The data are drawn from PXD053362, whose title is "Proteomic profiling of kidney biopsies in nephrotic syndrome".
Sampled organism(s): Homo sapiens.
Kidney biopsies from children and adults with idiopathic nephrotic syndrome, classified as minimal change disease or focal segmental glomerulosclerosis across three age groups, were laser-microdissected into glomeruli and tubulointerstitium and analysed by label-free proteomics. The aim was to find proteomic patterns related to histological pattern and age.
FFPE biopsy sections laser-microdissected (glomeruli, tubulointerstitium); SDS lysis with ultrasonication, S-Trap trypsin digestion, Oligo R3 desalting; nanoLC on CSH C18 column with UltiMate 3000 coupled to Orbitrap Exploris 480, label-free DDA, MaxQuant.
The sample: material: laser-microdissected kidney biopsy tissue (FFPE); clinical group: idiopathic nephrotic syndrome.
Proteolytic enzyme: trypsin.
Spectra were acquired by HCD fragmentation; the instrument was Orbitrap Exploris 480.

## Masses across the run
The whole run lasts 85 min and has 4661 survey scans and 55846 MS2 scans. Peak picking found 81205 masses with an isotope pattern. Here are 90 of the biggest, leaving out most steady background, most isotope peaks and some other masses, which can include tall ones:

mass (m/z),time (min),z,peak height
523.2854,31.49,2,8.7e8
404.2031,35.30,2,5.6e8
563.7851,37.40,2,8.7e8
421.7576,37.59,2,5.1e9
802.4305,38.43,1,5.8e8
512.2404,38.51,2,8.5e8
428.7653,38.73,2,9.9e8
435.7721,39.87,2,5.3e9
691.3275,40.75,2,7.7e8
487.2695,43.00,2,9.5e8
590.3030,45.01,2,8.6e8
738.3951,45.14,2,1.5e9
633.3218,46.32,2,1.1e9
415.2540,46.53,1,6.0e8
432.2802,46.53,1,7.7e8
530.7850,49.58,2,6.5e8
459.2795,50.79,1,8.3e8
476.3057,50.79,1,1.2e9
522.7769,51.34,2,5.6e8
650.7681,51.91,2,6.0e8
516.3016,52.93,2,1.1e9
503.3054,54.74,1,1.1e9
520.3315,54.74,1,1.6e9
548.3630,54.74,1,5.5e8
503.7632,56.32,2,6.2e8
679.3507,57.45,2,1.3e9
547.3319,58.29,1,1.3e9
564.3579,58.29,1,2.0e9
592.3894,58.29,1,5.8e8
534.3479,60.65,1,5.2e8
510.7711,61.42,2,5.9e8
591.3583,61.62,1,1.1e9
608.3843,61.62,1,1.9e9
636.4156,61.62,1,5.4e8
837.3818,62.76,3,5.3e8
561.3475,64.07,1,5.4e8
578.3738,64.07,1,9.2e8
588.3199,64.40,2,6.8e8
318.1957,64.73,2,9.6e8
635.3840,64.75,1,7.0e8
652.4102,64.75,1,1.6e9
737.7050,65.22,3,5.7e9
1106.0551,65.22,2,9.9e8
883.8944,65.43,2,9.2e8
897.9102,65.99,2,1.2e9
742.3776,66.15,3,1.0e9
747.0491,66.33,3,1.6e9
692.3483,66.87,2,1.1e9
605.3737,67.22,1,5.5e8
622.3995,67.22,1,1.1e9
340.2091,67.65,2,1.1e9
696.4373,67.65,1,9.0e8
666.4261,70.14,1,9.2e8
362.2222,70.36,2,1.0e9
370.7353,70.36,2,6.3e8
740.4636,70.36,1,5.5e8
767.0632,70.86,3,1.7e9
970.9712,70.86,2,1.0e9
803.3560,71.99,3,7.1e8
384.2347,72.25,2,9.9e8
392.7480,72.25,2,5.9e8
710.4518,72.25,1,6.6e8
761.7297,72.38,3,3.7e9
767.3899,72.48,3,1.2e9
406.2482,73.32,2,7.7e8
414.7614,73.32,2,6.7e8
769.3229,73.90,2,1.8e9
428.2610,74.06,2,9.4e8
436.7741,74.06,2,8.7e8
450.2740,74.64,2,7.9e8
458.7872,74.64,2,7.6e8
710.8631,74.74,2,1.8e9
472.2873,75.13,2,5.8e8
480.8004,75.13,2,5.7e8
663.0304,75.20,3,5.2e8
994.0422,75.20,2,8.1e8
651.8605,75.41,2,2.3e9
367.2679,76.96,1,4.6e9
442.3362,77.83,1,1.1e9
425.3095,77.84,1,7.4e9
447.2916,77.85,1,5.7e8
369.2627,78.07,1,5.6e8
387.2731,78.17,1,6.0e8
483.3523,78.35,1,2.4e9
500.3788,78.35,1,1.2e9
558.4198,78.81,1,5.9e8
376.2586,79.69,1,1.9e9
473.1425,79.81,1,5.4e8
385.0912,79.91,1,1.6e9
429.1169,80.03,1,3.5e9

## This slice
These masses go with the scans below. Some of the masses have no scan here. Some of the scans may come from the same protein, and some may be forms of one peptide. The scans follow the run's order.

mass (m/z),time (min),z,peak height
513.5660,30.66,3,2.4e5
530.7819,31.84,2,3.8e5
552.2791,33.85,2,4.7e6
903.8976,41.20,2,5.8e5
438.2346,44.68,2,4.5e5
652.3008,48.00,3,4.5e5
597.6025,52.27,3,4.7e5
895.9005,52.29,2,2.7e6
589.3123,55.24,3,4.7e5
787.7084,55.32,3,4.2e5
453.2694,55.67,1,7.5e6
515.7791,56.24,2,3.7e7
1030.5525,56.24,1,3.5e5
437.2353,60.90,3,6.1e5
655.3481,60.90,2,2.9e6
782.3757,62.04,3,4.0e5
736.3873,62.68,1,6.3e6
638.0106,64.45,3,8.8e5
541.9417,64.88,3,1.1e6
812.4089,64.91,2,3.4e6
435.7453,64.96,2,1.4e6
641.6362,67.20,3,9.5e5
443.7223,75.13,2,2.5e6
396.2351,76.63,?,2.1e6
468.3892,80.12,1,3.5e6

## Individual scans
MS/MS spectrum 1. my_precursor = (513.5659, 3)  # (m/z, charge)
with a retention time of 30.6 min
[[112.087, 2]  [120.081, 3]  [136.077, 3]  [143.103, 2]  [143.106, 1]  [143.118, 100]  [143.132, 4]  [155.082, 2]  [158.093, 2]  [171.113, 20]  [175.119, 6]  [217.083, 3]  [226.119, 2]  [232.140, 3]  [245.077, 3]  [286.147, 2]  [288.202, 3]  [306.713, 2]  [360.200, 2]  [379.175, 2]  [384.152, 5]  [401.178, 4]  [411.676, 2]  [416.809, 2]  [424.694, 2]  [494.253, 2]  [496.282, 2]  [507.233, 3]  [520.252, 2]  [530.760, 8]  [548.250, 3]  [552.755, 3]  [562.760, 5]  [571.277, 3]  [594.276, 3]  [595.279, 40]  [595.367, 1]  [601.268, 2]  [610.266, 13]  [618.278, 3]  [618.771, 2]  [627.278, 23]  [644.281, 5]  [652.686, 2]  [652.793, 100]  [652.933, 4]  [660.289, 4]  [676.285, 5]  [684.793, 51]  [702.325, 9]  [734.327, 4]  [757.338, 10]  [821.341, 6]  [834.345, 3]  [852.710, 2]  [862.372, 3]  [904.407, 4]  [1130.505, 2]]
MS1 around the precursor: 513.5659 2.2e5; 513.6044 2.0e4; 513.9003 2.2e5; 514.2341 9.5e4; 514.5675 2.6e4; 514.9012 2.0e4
Sequences that fit: {"AVDERFPGC(cam)M(ox)QGR": "99%"}
Explained peaks: imm. R-NH3 112.087; imm. F 120.081; a2 143.118; int. PG 155.082; y1-NH3 158.093; b2 171.113; y1 175.119; int. DE-CO 217.083; y2 232.140; int. DE 245.077; b5^2 286.147; y3 360.200; int. DER 401.178; y4 507.233; y9-CH4SO^2 530.760; int. DERF 548.250; y9^2 562.760; b5 571.277; y10-CH4SO^2 595.279; y10-H2O^2 618.278; y10-NH3^2 618.771; y10^2 627.278; y11-CH4SO^2 652.793; y6-CH4SO 660.289; y11-NH3^2 676.285; y11^2 684.793; y12-CH4SO^2 702.325; y12^2 734.327; y7-CH4SO 757.338; y7 821.341; y8-CH4SO 904.407

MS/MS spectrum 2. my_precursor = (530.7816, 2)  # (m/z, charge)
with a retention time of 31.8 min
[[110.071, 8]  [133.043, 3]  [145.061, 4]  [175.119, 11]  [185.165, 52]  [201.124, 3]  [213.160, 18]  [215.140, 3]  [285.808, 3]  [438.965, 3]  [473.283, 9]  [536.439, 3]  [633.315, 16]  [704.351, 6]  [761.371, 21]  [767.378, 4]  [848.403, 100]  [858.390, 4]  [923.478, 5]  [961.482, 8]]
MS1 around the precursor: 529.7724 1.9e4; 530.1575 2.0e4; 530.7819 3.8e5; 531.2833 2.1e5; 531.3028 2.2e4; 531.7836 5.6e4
Sequences that fit: {"VLSGAC(cam)GLQR": "99%"}
Explained peaks: imm. C(cam) 133.043; int. SG 145.061; y1 175.119; a2 185.165; int. LS 201.124; b2 213.160; y4 473.283; y5 633.315; y6 704.351; y7 761.371; y8 848.403; y9 961.482

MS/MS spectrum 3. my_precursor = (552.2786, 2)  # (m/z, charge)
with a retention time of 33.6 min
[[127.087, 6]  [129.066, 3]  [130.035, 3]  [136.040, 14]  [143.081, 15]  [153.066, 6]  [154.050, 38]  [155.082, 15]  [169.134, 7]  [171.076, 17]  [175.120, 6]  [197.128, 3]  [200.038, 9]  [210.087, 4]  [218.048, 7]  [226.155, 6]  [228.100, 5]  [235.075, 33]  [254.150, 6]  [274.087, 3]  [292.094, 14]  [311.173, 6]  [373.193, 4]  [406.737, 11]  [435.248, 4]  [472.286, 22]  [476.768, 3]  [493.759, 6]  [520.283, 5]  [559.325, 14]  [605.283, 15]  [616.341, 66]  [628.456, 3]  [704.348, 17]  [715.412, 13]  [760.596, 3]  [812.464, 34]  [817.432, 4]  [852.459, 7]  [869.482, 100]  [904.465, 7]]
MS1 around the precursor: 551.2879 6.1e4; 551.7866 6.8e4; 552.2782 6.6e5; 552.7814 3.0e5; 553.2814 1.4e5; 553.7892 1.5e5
Sequences that fit: {"SM(ox)GPVGSPLSR": "99%"}
Explained peaks: int. GP-CO 127.087; int. GP 155.082; int. PV-CO 169.134; b2-CH4SO 171.076; y1 175.120; int. PV 197.128; b3-CH4SO 228.100; b2 235.075; int. GPV 254.150; b3-H2O 274.087; b3 292.094; int. GPVG 311.173; y8^2 406.737; y9^2 435.248; y4 472.286; prec-CH4SO^2 520.283; y5 559.325; y6 616.341; y7 715.412; y8 812.464; y9-NH3 852.459; y9 869.482

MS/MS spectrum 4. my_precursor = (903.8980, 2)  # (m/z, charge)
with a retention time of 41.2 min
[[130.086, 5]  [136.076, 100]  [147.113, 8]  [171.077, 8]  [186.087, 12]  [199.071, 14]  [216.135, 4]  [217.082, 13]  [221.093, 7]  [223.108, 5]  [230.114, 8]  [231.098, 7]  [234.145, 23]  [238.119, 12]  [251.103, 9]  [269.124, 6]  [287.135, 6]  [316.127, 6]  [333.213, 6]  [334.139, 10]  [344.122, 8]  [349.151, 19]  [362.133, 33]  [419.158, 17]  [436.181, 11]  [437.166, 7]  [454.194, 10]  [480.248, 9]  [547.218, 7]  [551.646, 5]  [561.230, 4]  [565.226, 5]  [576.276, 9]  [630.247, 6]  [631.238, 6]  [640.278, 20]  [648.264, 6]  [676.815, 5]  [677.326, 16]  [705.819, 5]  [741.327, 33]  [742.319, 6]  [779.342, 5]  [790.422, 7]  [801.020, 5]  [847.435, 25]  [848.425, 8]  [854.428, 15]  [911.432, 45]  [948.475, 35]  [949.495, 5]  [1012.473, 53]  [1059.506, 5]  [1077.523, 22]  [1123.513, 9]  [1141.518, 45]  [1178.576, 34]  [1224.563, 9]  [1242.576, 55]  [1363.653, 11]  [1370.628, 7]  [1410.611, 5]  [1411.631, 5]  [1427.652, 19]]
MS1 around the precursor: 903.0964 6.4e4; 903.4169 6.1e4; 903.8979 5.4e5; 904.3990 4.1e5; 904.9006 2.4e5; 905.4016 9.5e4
Sequences that fit: {"ESYGQTETGLTC(cam)M(ox)VSK": "99%"}
Explained peaks: y1-NH3 130.086; imm. Y 136.076; y1 147.113; int. GQ 186.087; b2-H2O 199.071; y2-H2O 216.135; b2 217.082; int. YG 221.093; int. SY-CO 223.108; int. QT 230.114; int. TE 231.098; y2 234.145; int. SY 251.103; int. GQT-H2O 269.124; int. GQT 287.135; y3 333.213; int. YGQ 349.151; b3-H2O 362.133; b4-H2O 419.158; int. SYGQ 436.181; b4 437.166; y4 480.248; b5-H2O 547.218; b5 565.226; y5 640.278; b6-H2O 648.264; y12-H2O^2 676.815; y6-CH4SO 677.326; y13-NH3^2 705.819; y6 741.327; y8-CH4SO 847.435; y8 911.432; y9-CH4SO 948.475; y9 1012.473; y10-CH4SO 1077.523; y10-H2O 1123.513; y10 1141.518; y11-CH4SO 1178.576; y11-H2O 1224.563; y11 1242.576; y13-CH4SO 1363.653; y12 1370.628; y13-NH3 1410.611; y13 1427.652

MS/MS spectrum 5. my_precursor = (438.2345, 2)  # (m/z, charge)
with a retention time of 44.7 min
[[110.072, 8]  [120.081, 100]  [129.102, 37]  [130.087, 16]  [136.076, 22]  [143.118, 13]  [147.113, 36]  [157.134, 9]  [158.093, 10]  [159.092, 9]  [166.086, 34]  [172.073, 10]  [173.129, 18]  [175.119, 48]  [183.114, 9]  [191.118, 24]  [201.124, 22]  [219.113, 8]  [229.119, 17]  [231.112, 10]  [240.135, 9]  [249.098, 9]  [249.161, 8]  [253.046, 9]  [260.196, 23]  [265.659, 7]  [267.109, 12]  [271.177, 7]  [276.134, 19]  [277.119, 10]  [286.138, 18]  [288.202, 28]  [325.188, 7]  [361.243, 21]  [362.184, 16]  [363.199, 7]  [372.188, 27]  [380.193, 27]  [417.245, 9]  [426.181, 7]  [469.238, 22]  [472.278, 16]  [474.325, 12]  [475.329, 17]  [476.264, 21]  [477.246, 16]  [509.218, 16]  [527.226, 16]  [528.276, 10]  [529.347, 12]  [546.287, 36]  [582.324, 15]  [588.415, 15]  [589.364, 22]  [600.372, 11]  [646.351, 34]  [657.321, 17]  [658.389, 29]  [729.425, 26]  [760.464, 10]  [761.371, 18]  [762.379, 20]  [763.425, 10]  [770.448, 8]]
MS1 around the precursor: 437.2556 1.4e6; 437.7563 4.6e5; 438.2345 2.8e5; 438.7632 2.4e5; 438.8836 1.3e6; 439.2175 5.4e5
Sequences that fit: {"KENPLQF": "50%"}
Explained peaks: imm. F 120.081; y1 166.086; b2-H2O 240.135; y2-H2O 276.134; y2-NH3 277.119; b3 372.188; b4 469.238; b5 582.324

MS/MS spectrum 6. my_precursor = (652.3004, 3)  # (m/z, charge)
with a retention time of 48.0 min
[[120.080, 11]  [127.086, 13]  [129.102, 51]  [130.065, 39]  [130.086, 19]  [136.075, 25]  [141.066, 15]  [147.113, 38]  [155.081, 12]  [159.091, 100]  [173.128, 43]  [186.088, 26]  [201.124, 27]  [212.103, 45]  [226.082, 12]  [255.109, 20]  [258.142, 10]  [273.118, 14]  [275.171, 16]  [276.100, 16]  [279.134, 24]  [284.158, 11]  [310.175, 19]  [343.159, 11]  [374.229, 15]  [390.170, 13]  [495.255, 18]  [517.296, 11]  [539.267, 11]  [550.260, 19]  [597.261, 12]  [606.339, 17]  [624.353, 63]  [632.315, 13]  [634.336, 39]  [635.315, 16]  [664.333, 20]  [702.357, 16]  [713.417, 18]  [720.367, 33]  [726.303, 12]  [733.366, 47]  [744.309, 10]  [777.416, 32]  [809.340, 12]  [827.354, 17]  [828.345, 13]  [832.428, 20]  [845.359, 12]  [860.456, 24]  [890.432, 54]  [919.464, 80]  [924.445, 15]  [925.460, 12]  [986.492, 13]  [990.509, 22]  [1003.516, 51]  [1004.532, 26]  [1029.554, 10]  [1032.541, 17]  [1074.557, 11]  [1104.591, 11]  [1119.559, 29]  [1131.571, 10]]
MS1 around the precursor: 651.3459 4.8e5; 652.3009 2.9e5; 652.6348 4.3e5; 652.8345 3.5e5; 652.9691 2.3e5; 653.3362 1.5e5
Sequences that fit: {"ENDKQETWM(ox)LM(ox)ELQK": "99%"}
Explained peaks: y1-H2O 129.102; y1-NH3 130.086; y1 147.113; imm. W 159.091; b2-H2O 226.082; y2-NH3 258.142; y2 275.171; int. LM(ox)E 390.170; y4 517.296; b5-H2O 597.261; y5 664.333; y6-CH4SO 713.417; b6-H2O 726.303; b6 744.309; y6 777.416; b7-H2O 827.354; b7-NH3 828.345; b7 845.359; y7-CH4SO 860.456; y7 924.445

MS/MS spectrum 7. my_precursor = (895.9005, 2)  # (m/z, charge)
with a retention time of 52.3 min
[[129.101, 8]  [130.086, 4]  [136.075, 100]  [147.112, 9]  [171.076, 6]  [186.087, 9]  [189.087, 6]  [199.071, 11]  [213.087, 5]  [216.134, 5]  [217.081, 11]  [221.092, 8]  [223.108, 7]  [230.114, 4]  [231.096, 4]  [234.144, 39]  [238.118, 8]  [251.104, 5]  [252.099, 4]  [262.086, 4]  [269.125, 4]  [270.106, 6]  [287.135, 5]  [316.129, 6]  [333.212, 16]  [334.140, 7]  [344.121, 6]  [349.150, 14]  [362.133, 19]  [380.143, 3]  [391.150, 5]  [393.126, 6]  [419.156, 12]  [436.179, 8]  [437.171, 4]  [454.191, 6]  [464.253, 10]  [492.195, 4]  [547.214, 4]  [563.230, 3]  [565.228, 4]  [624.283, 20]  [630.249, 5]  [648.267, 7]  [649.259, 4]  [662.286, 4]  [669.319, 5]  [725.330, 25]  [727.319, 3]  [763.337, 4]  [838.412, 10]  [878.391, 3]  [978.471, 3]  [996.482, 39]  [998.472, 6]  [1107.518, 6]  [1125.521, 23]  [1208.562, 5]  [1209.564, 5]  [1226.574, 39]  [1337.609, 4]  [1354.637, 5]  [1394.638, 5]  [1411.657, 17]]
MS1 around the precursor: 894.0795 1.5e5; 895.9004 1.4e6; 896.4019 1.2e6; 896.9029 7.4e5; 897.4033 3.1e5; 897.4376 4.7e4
Compared with scan 4, this peptide measures about 16.00 Da lighter. Recurring here: that scan's b2, b4, b5, y1, y2 and y3. Moved by the same mass: that scan's y4 to 464.253, y5 to 624.283, y6 to 725.330, y9 to 996.482, y10 to 1125.521.
Sequences that fit: {"ESYGQTETGLTC(cam)MVSK": "99%"}
Explained peaks: y1-H2O 129.101; y1-NH3 130.086; imm. Y 136.075; y1 147.112; int. GQ 186.087; a2 189.087; b2-H2O 199.071; int. TE-H2O 213.087; y2-H2O 216.134; b2 217.081; int. YG 221.092; int. SY-CO 223.108; int. QT 230.114; int. TE 231.096; y2 234.144; int. SY 251.104; int. TC(cam) 262.086; int. GQT-H2O 269.125; int. GQT 287.135; y3 333.212; int. YGQ 349.150; b3-H2O 362.133; b3 380.143; int. TC(cam)M 393.126; b4-H2O 419.156; int. SYGQ 436.179; b4 437.171; y4 464.253; int. TC(cam)MV 492.195; b5-H2O 547.214; b5 565.228; y5 624.283; b6-H2O 648.267; y6 725.330; y7 838.412; y9-H2O 978.471; y9 996.482; y10-H2O 1107.518; y10 1125.521; y11-H2O 1208.562; y11-H2O isotope 1209.564; y11 1226.574; y12-NH3 1337.609; y12 1354.637; y13-NH3 1394.638; y13 1411.657

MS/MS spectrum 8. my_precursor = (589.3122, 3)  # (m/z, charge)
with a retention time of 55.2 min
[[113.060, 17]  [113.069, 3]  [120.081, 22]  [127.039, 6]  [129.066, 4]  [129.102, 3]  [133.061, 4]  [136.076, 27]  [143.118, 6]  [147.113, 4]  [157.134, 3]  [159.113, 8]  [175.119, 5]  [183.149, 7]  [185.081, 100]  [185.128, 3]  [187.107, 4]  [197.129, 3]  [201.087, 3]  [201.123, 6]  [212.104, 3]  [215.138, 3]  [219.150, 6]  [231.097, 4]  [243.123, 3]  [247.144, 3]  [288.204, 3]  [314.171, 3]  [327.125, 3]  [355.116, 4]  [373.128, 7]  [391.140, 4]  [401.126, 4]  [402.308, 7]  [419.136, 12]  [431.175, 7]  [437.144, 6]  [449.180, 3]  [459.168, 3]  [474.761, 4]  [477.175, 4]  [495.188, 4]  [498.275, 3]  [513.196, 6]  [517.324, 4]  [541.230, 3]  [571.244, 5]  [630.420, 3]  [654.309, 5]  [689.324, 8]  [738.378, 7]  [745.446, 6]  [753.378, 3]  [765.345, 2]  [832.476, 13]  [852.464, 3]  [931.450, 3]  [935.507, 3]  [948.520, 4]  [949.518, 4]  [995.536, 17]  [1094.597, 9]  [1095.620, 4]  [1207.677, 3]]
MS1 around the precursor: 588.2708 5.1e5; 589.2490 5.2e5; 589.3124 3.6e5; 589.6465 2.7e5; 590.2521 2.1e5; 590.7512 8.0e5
Sequences that fit: {"AGTEEAIVYSDIDLK(me)K": "85%"}
Explained peaks: b2 129.066; y1-H2O 129.102; imm. Y 136.076; y1 147.113; b3-H2O 212.104; int. EAI 314.171; y3 402.308; int. TEEA 431.175; y8^2 498.275; b6-H2O 541.230; y5 630.420; b7-H2O 654.309; y6 745.446; b8-H2O 753.378; y7 832.476; y8 995.536; y9 1094.597; y10 1207.677

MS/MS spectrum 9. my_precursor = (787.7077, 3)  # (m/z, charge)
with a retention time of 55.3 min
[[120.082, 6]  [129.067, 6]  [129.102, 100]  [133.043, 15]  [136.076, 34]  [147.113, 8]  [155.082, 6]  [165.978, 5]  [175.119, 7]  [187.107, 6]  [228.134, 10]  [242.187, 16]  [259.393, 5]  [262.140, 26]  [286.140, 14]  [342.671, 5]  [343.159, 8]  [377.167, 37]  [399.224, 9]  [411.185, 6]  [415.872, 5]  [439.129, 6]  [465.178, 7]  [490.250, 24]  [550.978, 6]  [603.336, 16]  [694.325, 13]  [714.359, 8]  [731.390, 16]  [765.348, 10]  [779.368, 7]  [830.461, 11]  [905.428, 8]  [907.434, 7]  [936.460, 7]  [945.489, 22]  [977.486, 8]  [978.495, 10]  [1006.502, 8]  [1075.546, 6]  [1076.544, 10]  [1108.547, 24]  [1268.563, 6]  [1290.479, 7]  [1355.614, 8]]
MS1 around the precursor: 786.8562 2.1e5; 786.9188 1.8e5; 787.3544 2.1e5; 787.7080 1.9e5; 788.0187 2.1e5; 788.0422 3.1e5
Sequences that fit: {"IKPGYM(ox)GTAASC(cam)YDVQIIDDK": "98%"}
Explained peaks: y1-H2O 129.102; imm. C(cam) 133.043; imm. Y 136.076; y1 147.113; int. PG 155.082; int. VQ 228.134; b2 242.187; y2 262.140; int. DVQ 343.159; y3 377.167; int. C(cam)YD 439.129; int. PGYM(ox) 465.178; y4 490.250; y5 603.336; y6-NH3 714.359; y6 731.390; y7 830.461; y8 945.489; b10 1006.502; y9 1108.547; y11 1355.614

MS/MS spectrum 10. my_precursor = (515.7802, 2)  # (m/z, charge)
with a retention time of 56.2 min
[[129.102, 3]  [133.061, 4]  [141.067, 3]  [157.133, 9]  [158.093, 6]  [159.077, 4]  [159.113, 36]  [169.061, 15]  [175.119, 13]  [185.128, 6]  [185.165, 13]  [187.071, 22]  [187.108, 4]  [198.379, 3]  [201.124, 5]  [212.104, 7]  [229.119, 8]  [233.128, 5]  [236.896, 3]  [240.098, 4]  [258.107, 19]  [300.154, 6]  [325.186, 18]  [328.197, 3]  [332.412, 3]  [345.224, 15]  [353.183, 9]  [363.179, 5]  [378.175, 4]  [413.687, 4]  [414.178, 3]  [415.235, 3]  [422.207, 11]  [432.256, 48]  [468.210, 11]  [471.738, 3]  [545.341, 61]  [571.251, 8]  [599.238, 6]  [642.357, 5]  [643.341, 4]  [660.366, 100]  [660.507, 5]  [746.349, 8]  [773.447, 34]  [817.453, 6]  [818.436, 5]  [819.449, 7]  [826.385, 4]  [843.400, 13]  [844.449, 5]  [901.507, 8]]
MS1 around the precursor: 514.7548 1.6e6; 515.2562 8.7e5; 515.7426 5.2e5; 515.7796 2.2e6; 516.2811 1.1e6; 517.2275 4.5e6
Sequences that fit: {"EGALDLSGLR": "99%"}
Explained peaks: int. AL-CO 157.133; y1-NH3 158.093; a2 159.077; b2-H2O 169.061; y1 175.119; int. AL 185.128; b2 187.071; int. LS 201.124; int. LD 229.119; b3-H2O 240.098; b3 258.107; int. ALD 300.154; y3-NH3 328.197; y3 345.224; b4-H2O 353.183; y4-NH3 415.235; y4 432.256; b5-H2O 468.210; y5 545.341; y6-H2O 642.357; y6-NH3 643.341; y6 660.366; y7 773.447; y9 901.507

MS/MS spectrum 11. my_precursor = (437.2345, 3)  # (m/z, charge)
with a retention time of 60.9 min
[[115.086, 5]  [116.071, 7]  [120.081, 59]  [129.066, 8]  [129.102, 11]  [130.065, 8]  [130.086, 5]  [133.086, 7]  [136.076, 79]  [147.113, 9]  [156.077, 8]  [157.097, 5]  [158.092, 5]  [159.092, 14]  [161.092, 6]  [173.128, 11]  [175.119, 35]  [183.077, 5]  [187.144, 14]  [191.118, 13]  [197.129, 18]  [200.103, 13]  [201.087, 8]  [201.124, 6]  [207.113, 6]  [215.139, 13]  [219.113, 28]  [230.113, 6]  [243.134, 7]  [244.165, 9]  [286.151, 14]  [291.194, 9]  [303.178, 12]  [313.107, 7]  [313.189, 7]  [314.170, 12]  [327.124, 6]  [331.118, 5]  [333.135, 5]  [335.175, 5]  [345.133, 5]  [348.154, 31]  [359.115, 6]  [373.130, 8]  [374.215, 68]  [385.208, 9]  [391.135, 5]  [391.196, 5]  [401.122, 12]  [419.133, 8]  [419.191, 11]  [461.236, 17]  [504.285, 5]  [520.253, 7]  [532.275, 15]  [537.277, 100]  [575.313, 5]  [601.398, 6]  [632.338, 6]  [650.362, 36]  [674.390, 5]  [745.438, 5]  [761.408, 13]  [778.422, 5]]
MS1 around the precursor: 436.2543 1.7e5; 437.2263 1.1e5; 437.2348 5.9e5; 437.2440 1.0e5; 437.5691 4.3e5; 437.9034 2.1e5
Sequences that fit: {"FAELAQIYAQR": "99%"}
Explained peaks: imm. F 120.081; imm. Y 136.076; y1-NH3 158.092; y1 175.119; int. AE-H2O 183.077; a2 191.118; int. AQ 200.103; int. AE 201.087; int. EL-CO 215.139; b2 219.113; int. EL 243.134; y2-NH3 286.151; y2 303.178; int. LAQ 313.189; int. AEL 314.170; b3 348.154; y3 374.215; int. AELA 385.208; b4 461.236; a5 504.285; y4-NH3 520.253; b5 532.275; y4 537.277; y5 650.362; y6 778.422

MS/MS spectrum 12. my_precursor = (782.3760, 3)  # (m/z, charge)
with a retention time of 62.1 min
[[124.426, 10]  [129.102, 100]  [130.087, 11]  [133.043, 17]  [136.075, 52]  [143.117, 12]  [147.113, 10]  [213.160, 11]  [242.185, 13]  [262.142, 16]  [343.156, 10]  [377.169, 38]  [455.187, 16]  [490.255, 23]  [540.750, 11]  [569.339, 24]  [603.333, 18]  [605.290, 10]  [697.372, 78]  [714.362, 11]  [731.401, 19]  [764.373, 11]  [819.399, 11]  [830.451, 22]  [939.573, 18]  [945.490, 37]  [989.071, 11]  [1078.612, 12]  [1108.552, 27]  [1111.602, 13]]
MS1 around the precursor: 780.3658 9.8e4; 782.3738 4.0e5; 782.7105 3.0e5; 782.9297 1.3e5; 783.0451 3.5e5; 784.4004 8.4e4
Relative to scan 9, the neutral mass is about 16.00 Da lighter. Recurring here: that scan's y2, y3, y4, y5, y6, y7, y8 and y9.
Sequences that fit: {"IKPGYMGTAASC(cam)YDVQIIDDK": "99%"}
Explained peaks: y1-H2O 129.102; y1-NH3 130.087; imm. C(cam) 133.043; imm. Y 136.075; y1 147.113; b2 242.185; y2 262.142; y3 377.169; y4 490.255; y5 603.333; y6-NH3 714.362; y6 731.401; y7 830.451; y8 945.490; y9 1108.552

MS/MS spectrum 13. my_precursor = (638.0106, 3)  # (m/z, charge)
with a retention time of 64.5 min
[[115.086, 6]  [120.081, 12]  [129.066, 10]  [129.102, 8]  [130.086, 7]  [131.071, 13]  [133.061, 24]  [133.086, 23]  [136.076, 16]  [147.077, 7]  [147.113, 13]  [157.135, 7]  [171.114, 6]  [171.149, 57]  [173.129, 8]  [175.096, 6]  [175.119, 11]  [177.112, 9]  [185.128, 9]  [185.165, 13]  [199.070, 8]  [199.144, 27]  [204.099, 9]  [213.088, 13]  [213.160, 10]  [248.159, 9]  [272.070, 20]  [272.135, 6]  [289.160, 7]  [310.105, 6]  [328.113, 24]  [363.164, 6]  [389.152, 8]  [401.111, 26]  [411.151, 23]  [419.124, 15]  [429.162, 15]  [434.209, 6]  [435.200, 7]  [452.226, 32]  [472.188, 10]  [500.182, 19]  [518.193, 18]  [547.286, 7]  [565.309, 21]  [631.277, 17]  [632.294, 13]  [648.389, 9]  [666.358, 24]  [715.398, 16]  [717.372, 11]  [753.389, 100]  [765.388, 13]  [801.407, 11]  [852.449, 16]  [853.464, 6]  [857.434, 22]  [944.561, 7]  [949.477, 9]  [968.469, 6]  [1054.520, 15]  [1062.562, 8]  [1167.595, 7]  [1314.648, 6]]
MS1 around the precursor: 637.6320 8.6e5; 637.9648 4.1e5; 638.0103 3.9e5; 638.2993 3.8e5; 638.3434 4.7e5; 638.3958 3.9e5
Sequences that fit: {"VVLASQFLSHDPEQLTK": "99%"}
Explained peaks: imm. F 120.081; y1-H2O 129.102; y1-NH3 130.086; y1 147.113; a2 171.149; b2 199.144; y2 248.159; int. SQF 363.164; y6 715.398; y13^2 765.388; y15^2 857.434; y8-H2O 949.477; y9 1054.520; y10 1167.595; y11 1314.648

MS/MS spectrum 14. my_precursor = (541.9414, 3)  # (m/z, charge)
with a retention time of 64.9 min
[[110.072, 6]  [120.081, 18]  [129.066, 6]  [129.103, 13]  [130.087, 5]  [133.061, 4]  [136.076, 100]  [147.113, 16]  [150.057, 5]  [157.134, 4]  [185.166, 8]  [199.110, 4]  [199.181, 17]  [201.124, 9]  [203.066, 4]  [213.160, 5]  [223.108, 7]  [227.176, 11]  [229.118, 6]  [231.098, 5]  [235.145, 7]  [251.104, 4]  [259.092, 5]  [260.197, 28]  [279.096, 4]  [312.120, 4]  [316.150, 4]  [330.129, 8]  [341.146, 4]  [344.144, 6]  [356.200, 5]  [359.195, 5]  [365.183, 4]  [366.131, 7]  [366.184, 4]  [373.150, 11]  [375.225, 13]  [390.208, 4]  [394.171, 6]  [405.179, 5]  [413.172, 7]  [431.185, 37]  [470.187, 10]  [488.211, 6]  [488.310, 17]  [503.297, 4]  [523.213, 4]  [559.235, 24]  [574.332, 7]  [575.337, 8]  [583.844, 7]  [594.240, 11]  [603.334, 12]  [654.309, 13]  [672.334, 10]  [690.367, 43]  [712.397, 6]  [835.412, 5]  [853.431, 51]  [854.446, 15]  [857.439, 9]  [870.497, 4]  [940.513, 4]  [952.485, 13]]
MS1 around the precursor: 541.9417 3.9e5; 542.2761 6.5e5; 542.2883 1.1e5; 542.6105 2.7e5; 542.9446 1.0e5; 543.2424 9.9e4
Compared with scan 8, this peptide measures about 142.11 Da lighter. Shared peaks include scan 8's b2 and y1. Moved by the same mass: that scan's y3 to 260.197 (y2 here), y5 to 488.310 (y4 here), y6 to 603.334 (y5 here), y7 to 690.367 (y6 here), y8 to 853.431 (y7 here).
Sequences that fit: {"AGTEEAIVYSDIDLK": "99%"}
Explained peaks: b2 129.066; y1-H2O 129.103; y1-NH3 130.087; imm. Y 136.076; y1 147.113; int. IV-CO 185.166; int. DI-CO 201.124; int. SD 203.066; int. IV 213.160; int. YS-CO 223.108; int. DI 229.118; int. TE 231.098; int. YS 251.104; int. EE 259.092; y2 260.197; int. EEA-H2O 312.120; int. SDI 316.150; int. EEA 330.129; b4-H2O 341.146; int. DID 344.144; int. YSD 366.131; y3 375.225; b5-H2O 470.187; y4 488.310; b6 559.235; y5 603.334; b7-H2O 654.309; y6 690.367; y7-H2O 835.412; y7 853.431

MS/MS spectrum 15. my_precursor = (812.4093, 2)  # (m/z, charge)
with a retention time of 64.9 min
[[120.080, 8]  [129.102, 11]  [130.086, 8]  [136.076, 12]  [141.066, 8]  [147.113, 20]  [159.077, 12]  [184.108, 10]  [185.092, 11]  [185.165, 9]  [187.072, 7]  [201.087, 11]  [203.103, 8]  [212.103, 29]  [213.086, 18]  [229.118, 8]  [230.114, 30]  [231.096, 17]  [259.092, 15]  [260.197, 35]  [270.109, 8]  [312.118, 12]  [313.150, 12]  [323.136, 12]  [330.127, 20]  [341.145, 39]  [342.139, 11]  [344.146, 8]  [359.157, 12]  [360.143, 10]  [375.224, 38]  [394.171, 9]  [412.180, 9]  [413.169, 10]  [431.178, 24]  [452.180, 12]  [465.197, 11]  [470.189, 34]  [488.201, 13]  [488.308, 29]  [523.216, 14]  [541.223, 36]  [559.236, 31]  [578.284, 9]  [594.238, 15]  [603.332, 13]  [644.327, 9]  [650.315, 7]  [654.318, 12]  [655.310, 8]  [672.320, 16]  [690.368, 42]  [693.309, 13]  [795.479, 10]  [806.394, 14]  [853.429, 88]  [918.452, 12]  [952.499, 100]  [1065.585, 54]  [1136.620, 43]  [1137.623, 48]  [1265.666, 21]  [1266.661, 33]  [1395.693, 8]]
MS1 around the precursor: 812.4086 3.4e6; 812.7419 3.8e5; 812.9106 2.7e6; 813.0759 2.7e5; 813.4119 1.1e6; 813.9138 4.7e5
Same neutral mass as scan 14, at another charge and at about the same time. The peaks in common include that scan's b6, y1, y2, y3, y4, y5, y6 and y7.
Sequences that fit: {"AGTEEAIVYSDIDLK": "99%"}
Explained peaks: y1-H2O 129.102; y1-NH3 130.086; imm. Y 136.076; int. GT-H2O 141.066; y1 147.113; int. GT 159.077; int. EA 201.087; int. TE-CO 203.103; b3-H2O 212.103; int. TE-H2O 213.086; int. DI 229.118; b3 230.114; int. TE 231.096; int. EE 259.092; y2 260.197; int. EEA-H2O 312.118; int. EEA 330.127; b4-H2O 341.145; int. DID 344.146; b4 359.157; int. TEE 360.143; y3 375.224; int. TEEA 431.178; int. VYSD 465.197; b5-H2O 470.189; b5 488.201; y4 488.308; b6-H2O 541.223; b6 559.236; y5 603.332; a7 644.327; b7 672.320; y6 690.368; y7 853.429; y8 952.499; y9 1065.585; y10 1136.620; y10 isotope 1137.623; y11 1265.666

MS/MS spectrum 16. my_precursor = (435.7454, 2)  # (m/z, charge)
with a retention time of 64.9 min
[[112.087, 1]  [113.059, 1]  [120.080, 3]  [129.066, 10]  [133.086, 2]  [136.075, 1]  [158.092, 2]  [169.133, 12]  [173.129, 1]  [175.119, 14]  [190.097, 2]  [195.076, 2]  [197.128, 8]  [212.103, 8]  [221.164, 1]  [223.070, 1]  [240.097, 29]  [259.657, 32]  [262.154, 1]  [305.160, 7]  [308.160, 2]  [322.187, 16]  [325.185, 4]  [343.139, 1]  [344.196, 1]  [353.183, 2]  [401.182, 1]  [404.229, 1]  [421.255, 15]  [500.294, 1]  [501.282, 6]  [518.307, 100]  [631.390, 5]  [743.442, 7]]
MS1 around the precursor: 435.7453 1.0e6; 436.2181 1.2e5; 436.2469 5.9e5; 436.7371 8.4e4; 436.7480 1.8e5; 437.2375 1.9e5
Sequences that fit: {"(pyro)-QQIPVFR": "99%"}
Explained peaks: imm. R-NH3 112.087; imm. F 120.080; y1-NH3 158.092; int. PV-CO 169.133; y1 175.119; int. PV 197.128; a2 212.103; b2-NH3 223.070; b2 240.097; y4^2 259.657; y2-NH3 305.160; y2 322.187; a3 325.185; int. PVF 344.196; b3 353.183; y3-NH3 404.229; y3 421.255; y4-H2O 500.294; y4-NH3 501.282; y4 518.307; y5 631.390

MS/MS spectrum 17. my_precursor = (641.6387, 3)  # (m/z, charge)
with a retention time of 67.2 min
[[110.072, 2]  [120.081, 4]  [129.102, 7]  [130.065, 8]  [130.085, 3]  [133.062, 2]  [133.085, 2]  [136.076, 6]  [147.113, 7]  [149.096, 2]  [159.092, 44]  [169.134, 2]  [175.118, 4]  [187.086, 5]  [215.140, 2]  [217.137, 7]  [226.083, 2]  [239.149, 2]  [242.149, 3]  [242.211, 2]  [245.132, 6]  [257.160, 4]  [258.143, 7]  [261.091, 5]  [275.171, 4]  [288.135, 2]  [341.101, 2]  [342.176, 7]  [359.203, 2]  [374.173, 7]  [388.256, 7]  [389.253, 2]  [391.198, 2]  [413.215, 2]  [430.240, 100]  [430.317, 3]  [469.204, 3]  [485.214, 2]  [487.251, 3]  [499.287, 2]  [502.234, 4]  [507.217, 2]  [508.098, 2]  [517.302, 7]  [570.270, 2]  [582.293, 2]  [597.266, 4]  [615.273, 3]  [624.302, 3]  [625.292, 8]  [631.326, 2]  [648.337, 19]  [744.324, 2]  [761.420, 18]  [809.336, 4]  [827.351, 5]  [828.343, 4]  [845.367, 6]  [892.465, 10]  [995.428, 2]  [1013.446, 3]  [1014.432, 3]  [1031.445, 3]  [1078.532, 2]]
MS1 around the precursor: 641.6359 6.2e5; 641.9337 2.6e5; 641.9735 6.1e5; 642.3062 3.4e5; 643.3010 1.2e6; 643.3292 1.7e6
Against scan 6, this peptide measures about 31.99 Da lighter. The peaks in common include scan 6's b6, b7, y1, y2 and y4. Shifted by that mass: that scan's y7 to 892.465.
Sequences that fit: {"ENDKQETWMLMELQK": "99%"}
Explained peaks: y1-H2O 129.102; y1-NH3 130.085; y1 147.113; imm. W 159.092; int. ML-CO 217.137; b2-H2O 226.083; int. LQ 242.149; int. ML 245.132; y2-H2O 257.160; y2-NH3 258.143; int. ME 261.091; y2 275.171; int. TW 288.135; int. LME 374.173; y3 388.256; b4-H2O 469.204; int. KQET 487.251; y4-H2O 499.287; int. MELQ 502.234; b8-H2O^2 507.217; y4 517.302; b5-H2O 597.266; b5 615.273; y5 648.337; b6 744.324; y6 761.420; b7-H2O 827.351; b7-NH3 828.343; b7 845.367; y7 892.465; b8-H2O 1013.446; b8-NH3 1014.432; b8 1031.445; y8 1078.532

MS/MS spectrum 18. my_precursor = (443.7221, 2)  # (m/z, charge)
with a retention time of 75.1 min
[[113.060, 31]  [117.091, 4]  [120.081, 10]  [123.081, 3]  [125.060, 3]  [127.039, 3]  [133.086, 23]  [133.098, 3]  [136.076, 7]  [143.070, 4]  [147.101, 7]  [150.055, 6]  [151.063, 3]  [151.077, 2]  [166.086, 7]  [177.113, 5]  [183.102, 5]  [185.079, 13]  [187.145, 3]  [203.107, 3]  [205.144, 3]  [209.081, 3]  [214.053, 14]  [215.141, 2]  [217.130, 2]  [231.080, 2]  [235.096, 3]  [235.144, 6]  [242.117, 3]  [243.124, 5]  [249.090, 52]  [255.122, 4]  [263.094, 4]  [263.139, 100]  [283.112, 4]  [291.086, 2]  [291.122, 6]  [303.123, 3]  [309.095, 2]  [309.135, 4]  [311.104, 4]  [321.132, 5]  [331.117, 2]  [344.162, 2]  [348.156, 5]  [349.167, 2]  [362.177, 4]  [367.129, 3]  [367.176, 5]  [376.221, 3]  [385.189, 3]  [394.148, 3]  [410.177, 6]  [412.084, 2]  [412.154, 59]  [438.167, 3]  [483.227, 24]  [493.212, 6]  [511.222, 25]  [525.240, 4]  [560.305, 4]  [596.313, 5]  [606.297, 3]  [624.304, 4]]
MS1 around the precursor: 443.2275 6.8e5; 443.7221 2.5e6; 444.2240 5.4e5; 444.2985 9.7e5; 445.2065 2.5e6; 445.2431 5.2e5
Sequences that fit: {"TM(ox)YVLPF": "75%", "TM(ox)YVIPF": "25%"}
Leucine and isoleucine cannot be told apart here.
Explained peaks for the leading candidate: imm. F 120.081; imm. Y 136.076; y1 166.086; b2-H2O 231.080; b2 249.090; y2 263.139; int. M(ox)Y-CO 283.112; int. M(ox)Y 311.104; b3-CH4SO 348.156; y3 376.221; int. M(ox)YV 410.177; b3 412.154; a4 483.227; b4-H2O 493.212; b4 511.222; b5-CH4SO 560.305; a5 596.313; b5-H2O 606.297; b5 624.304

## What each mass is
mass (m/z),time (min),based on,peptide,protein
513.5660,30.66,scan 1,AVDERFPGC(cam)M(ox)QGR,PCK2
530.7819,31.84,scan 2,VLSGAC(cam)GLQR,ACSM2A
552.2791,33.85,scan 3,SM(ox)GPVGSPLSR,PCK2
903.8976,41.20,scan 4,ESYGQTETGLTC(cam)M(ox)VSK,ACSM2A
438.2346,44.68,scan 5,KENPLQF (uncertain),"EZR (or a close relative), if the peptide is right"
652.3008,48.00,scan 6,ENDKQETWM(ox)LM(ox)ELQK,DSP
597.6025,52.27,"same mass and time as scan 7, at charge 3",ESYGQTETGLTC(cam)MVSK,ACSM2A
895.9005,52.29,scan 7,ESYGQTETGLTC(cam)MVSK,ACSM2A
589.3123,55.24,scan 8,AGTEEAIVYSDIDLK(me)K,NIT2
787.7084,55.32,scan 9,IKPGYM(ox)GTAASC(cam)YDVQIIDDK,ACSM2A
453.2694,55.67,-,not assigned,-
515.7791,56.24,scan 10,EGALDLSGLR,PCK2
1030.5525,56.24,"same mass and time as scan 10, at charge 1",EGALDLSGLR,PCK2
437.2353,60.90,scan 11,FAELAQIYAQR,NIT2
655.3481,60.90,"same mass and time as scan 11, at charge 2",FAELAQIYAQR,NIT2
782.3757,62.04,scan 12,IKPGYMGTAASC(cam)YDVQIIDDK,ACSM2A
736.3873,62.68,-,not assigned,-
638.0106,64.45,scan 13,VVLASQFLSHDPEQLTK,ACSM2A
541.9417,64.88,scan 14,AGTEEAIVYSDIDLK,NIT2
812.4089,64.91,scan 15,AGTEEAIVYSDIDLK,NIT2
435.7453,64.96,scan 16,(pyro)-QQIPVFR,NIT2
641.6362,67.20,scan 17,ENDKQETWMLMELQK,DSP
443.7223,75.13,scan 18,TM(ox)YVLPF (I or L uncertain),PCK2 (or a close relative)
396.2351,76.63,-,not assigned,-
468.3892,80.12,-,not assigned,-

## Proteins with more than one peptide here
- Scans 1, 3, 10 and 18: 4 peptides of Phosphoenolpyruvate carboxykinase [GTP], mitochondrial (PCK2, Q16822). These scans cover residues 143-173 and 579-588 of its 640 residues. 1 of the peptides could also come from a close relative.
- Scans 2, 4, 7, 9, 12 and 13: 4 peptides of Acyl-coenzyme A synthetase ACSM2A, mitochondrial (ACSM2A, Q08AH3). These scans cover residues 96-105, 359-374, 378-398 and 509-525 of its 577 residues.
- Scans 8, 11, 14, 15 and 16: 4 peptides of Omega-amidase NIT2 (NIT2, Q9NQR4). These scans cover residues 158-168, 235-250 and 256-262 of its 276 residues.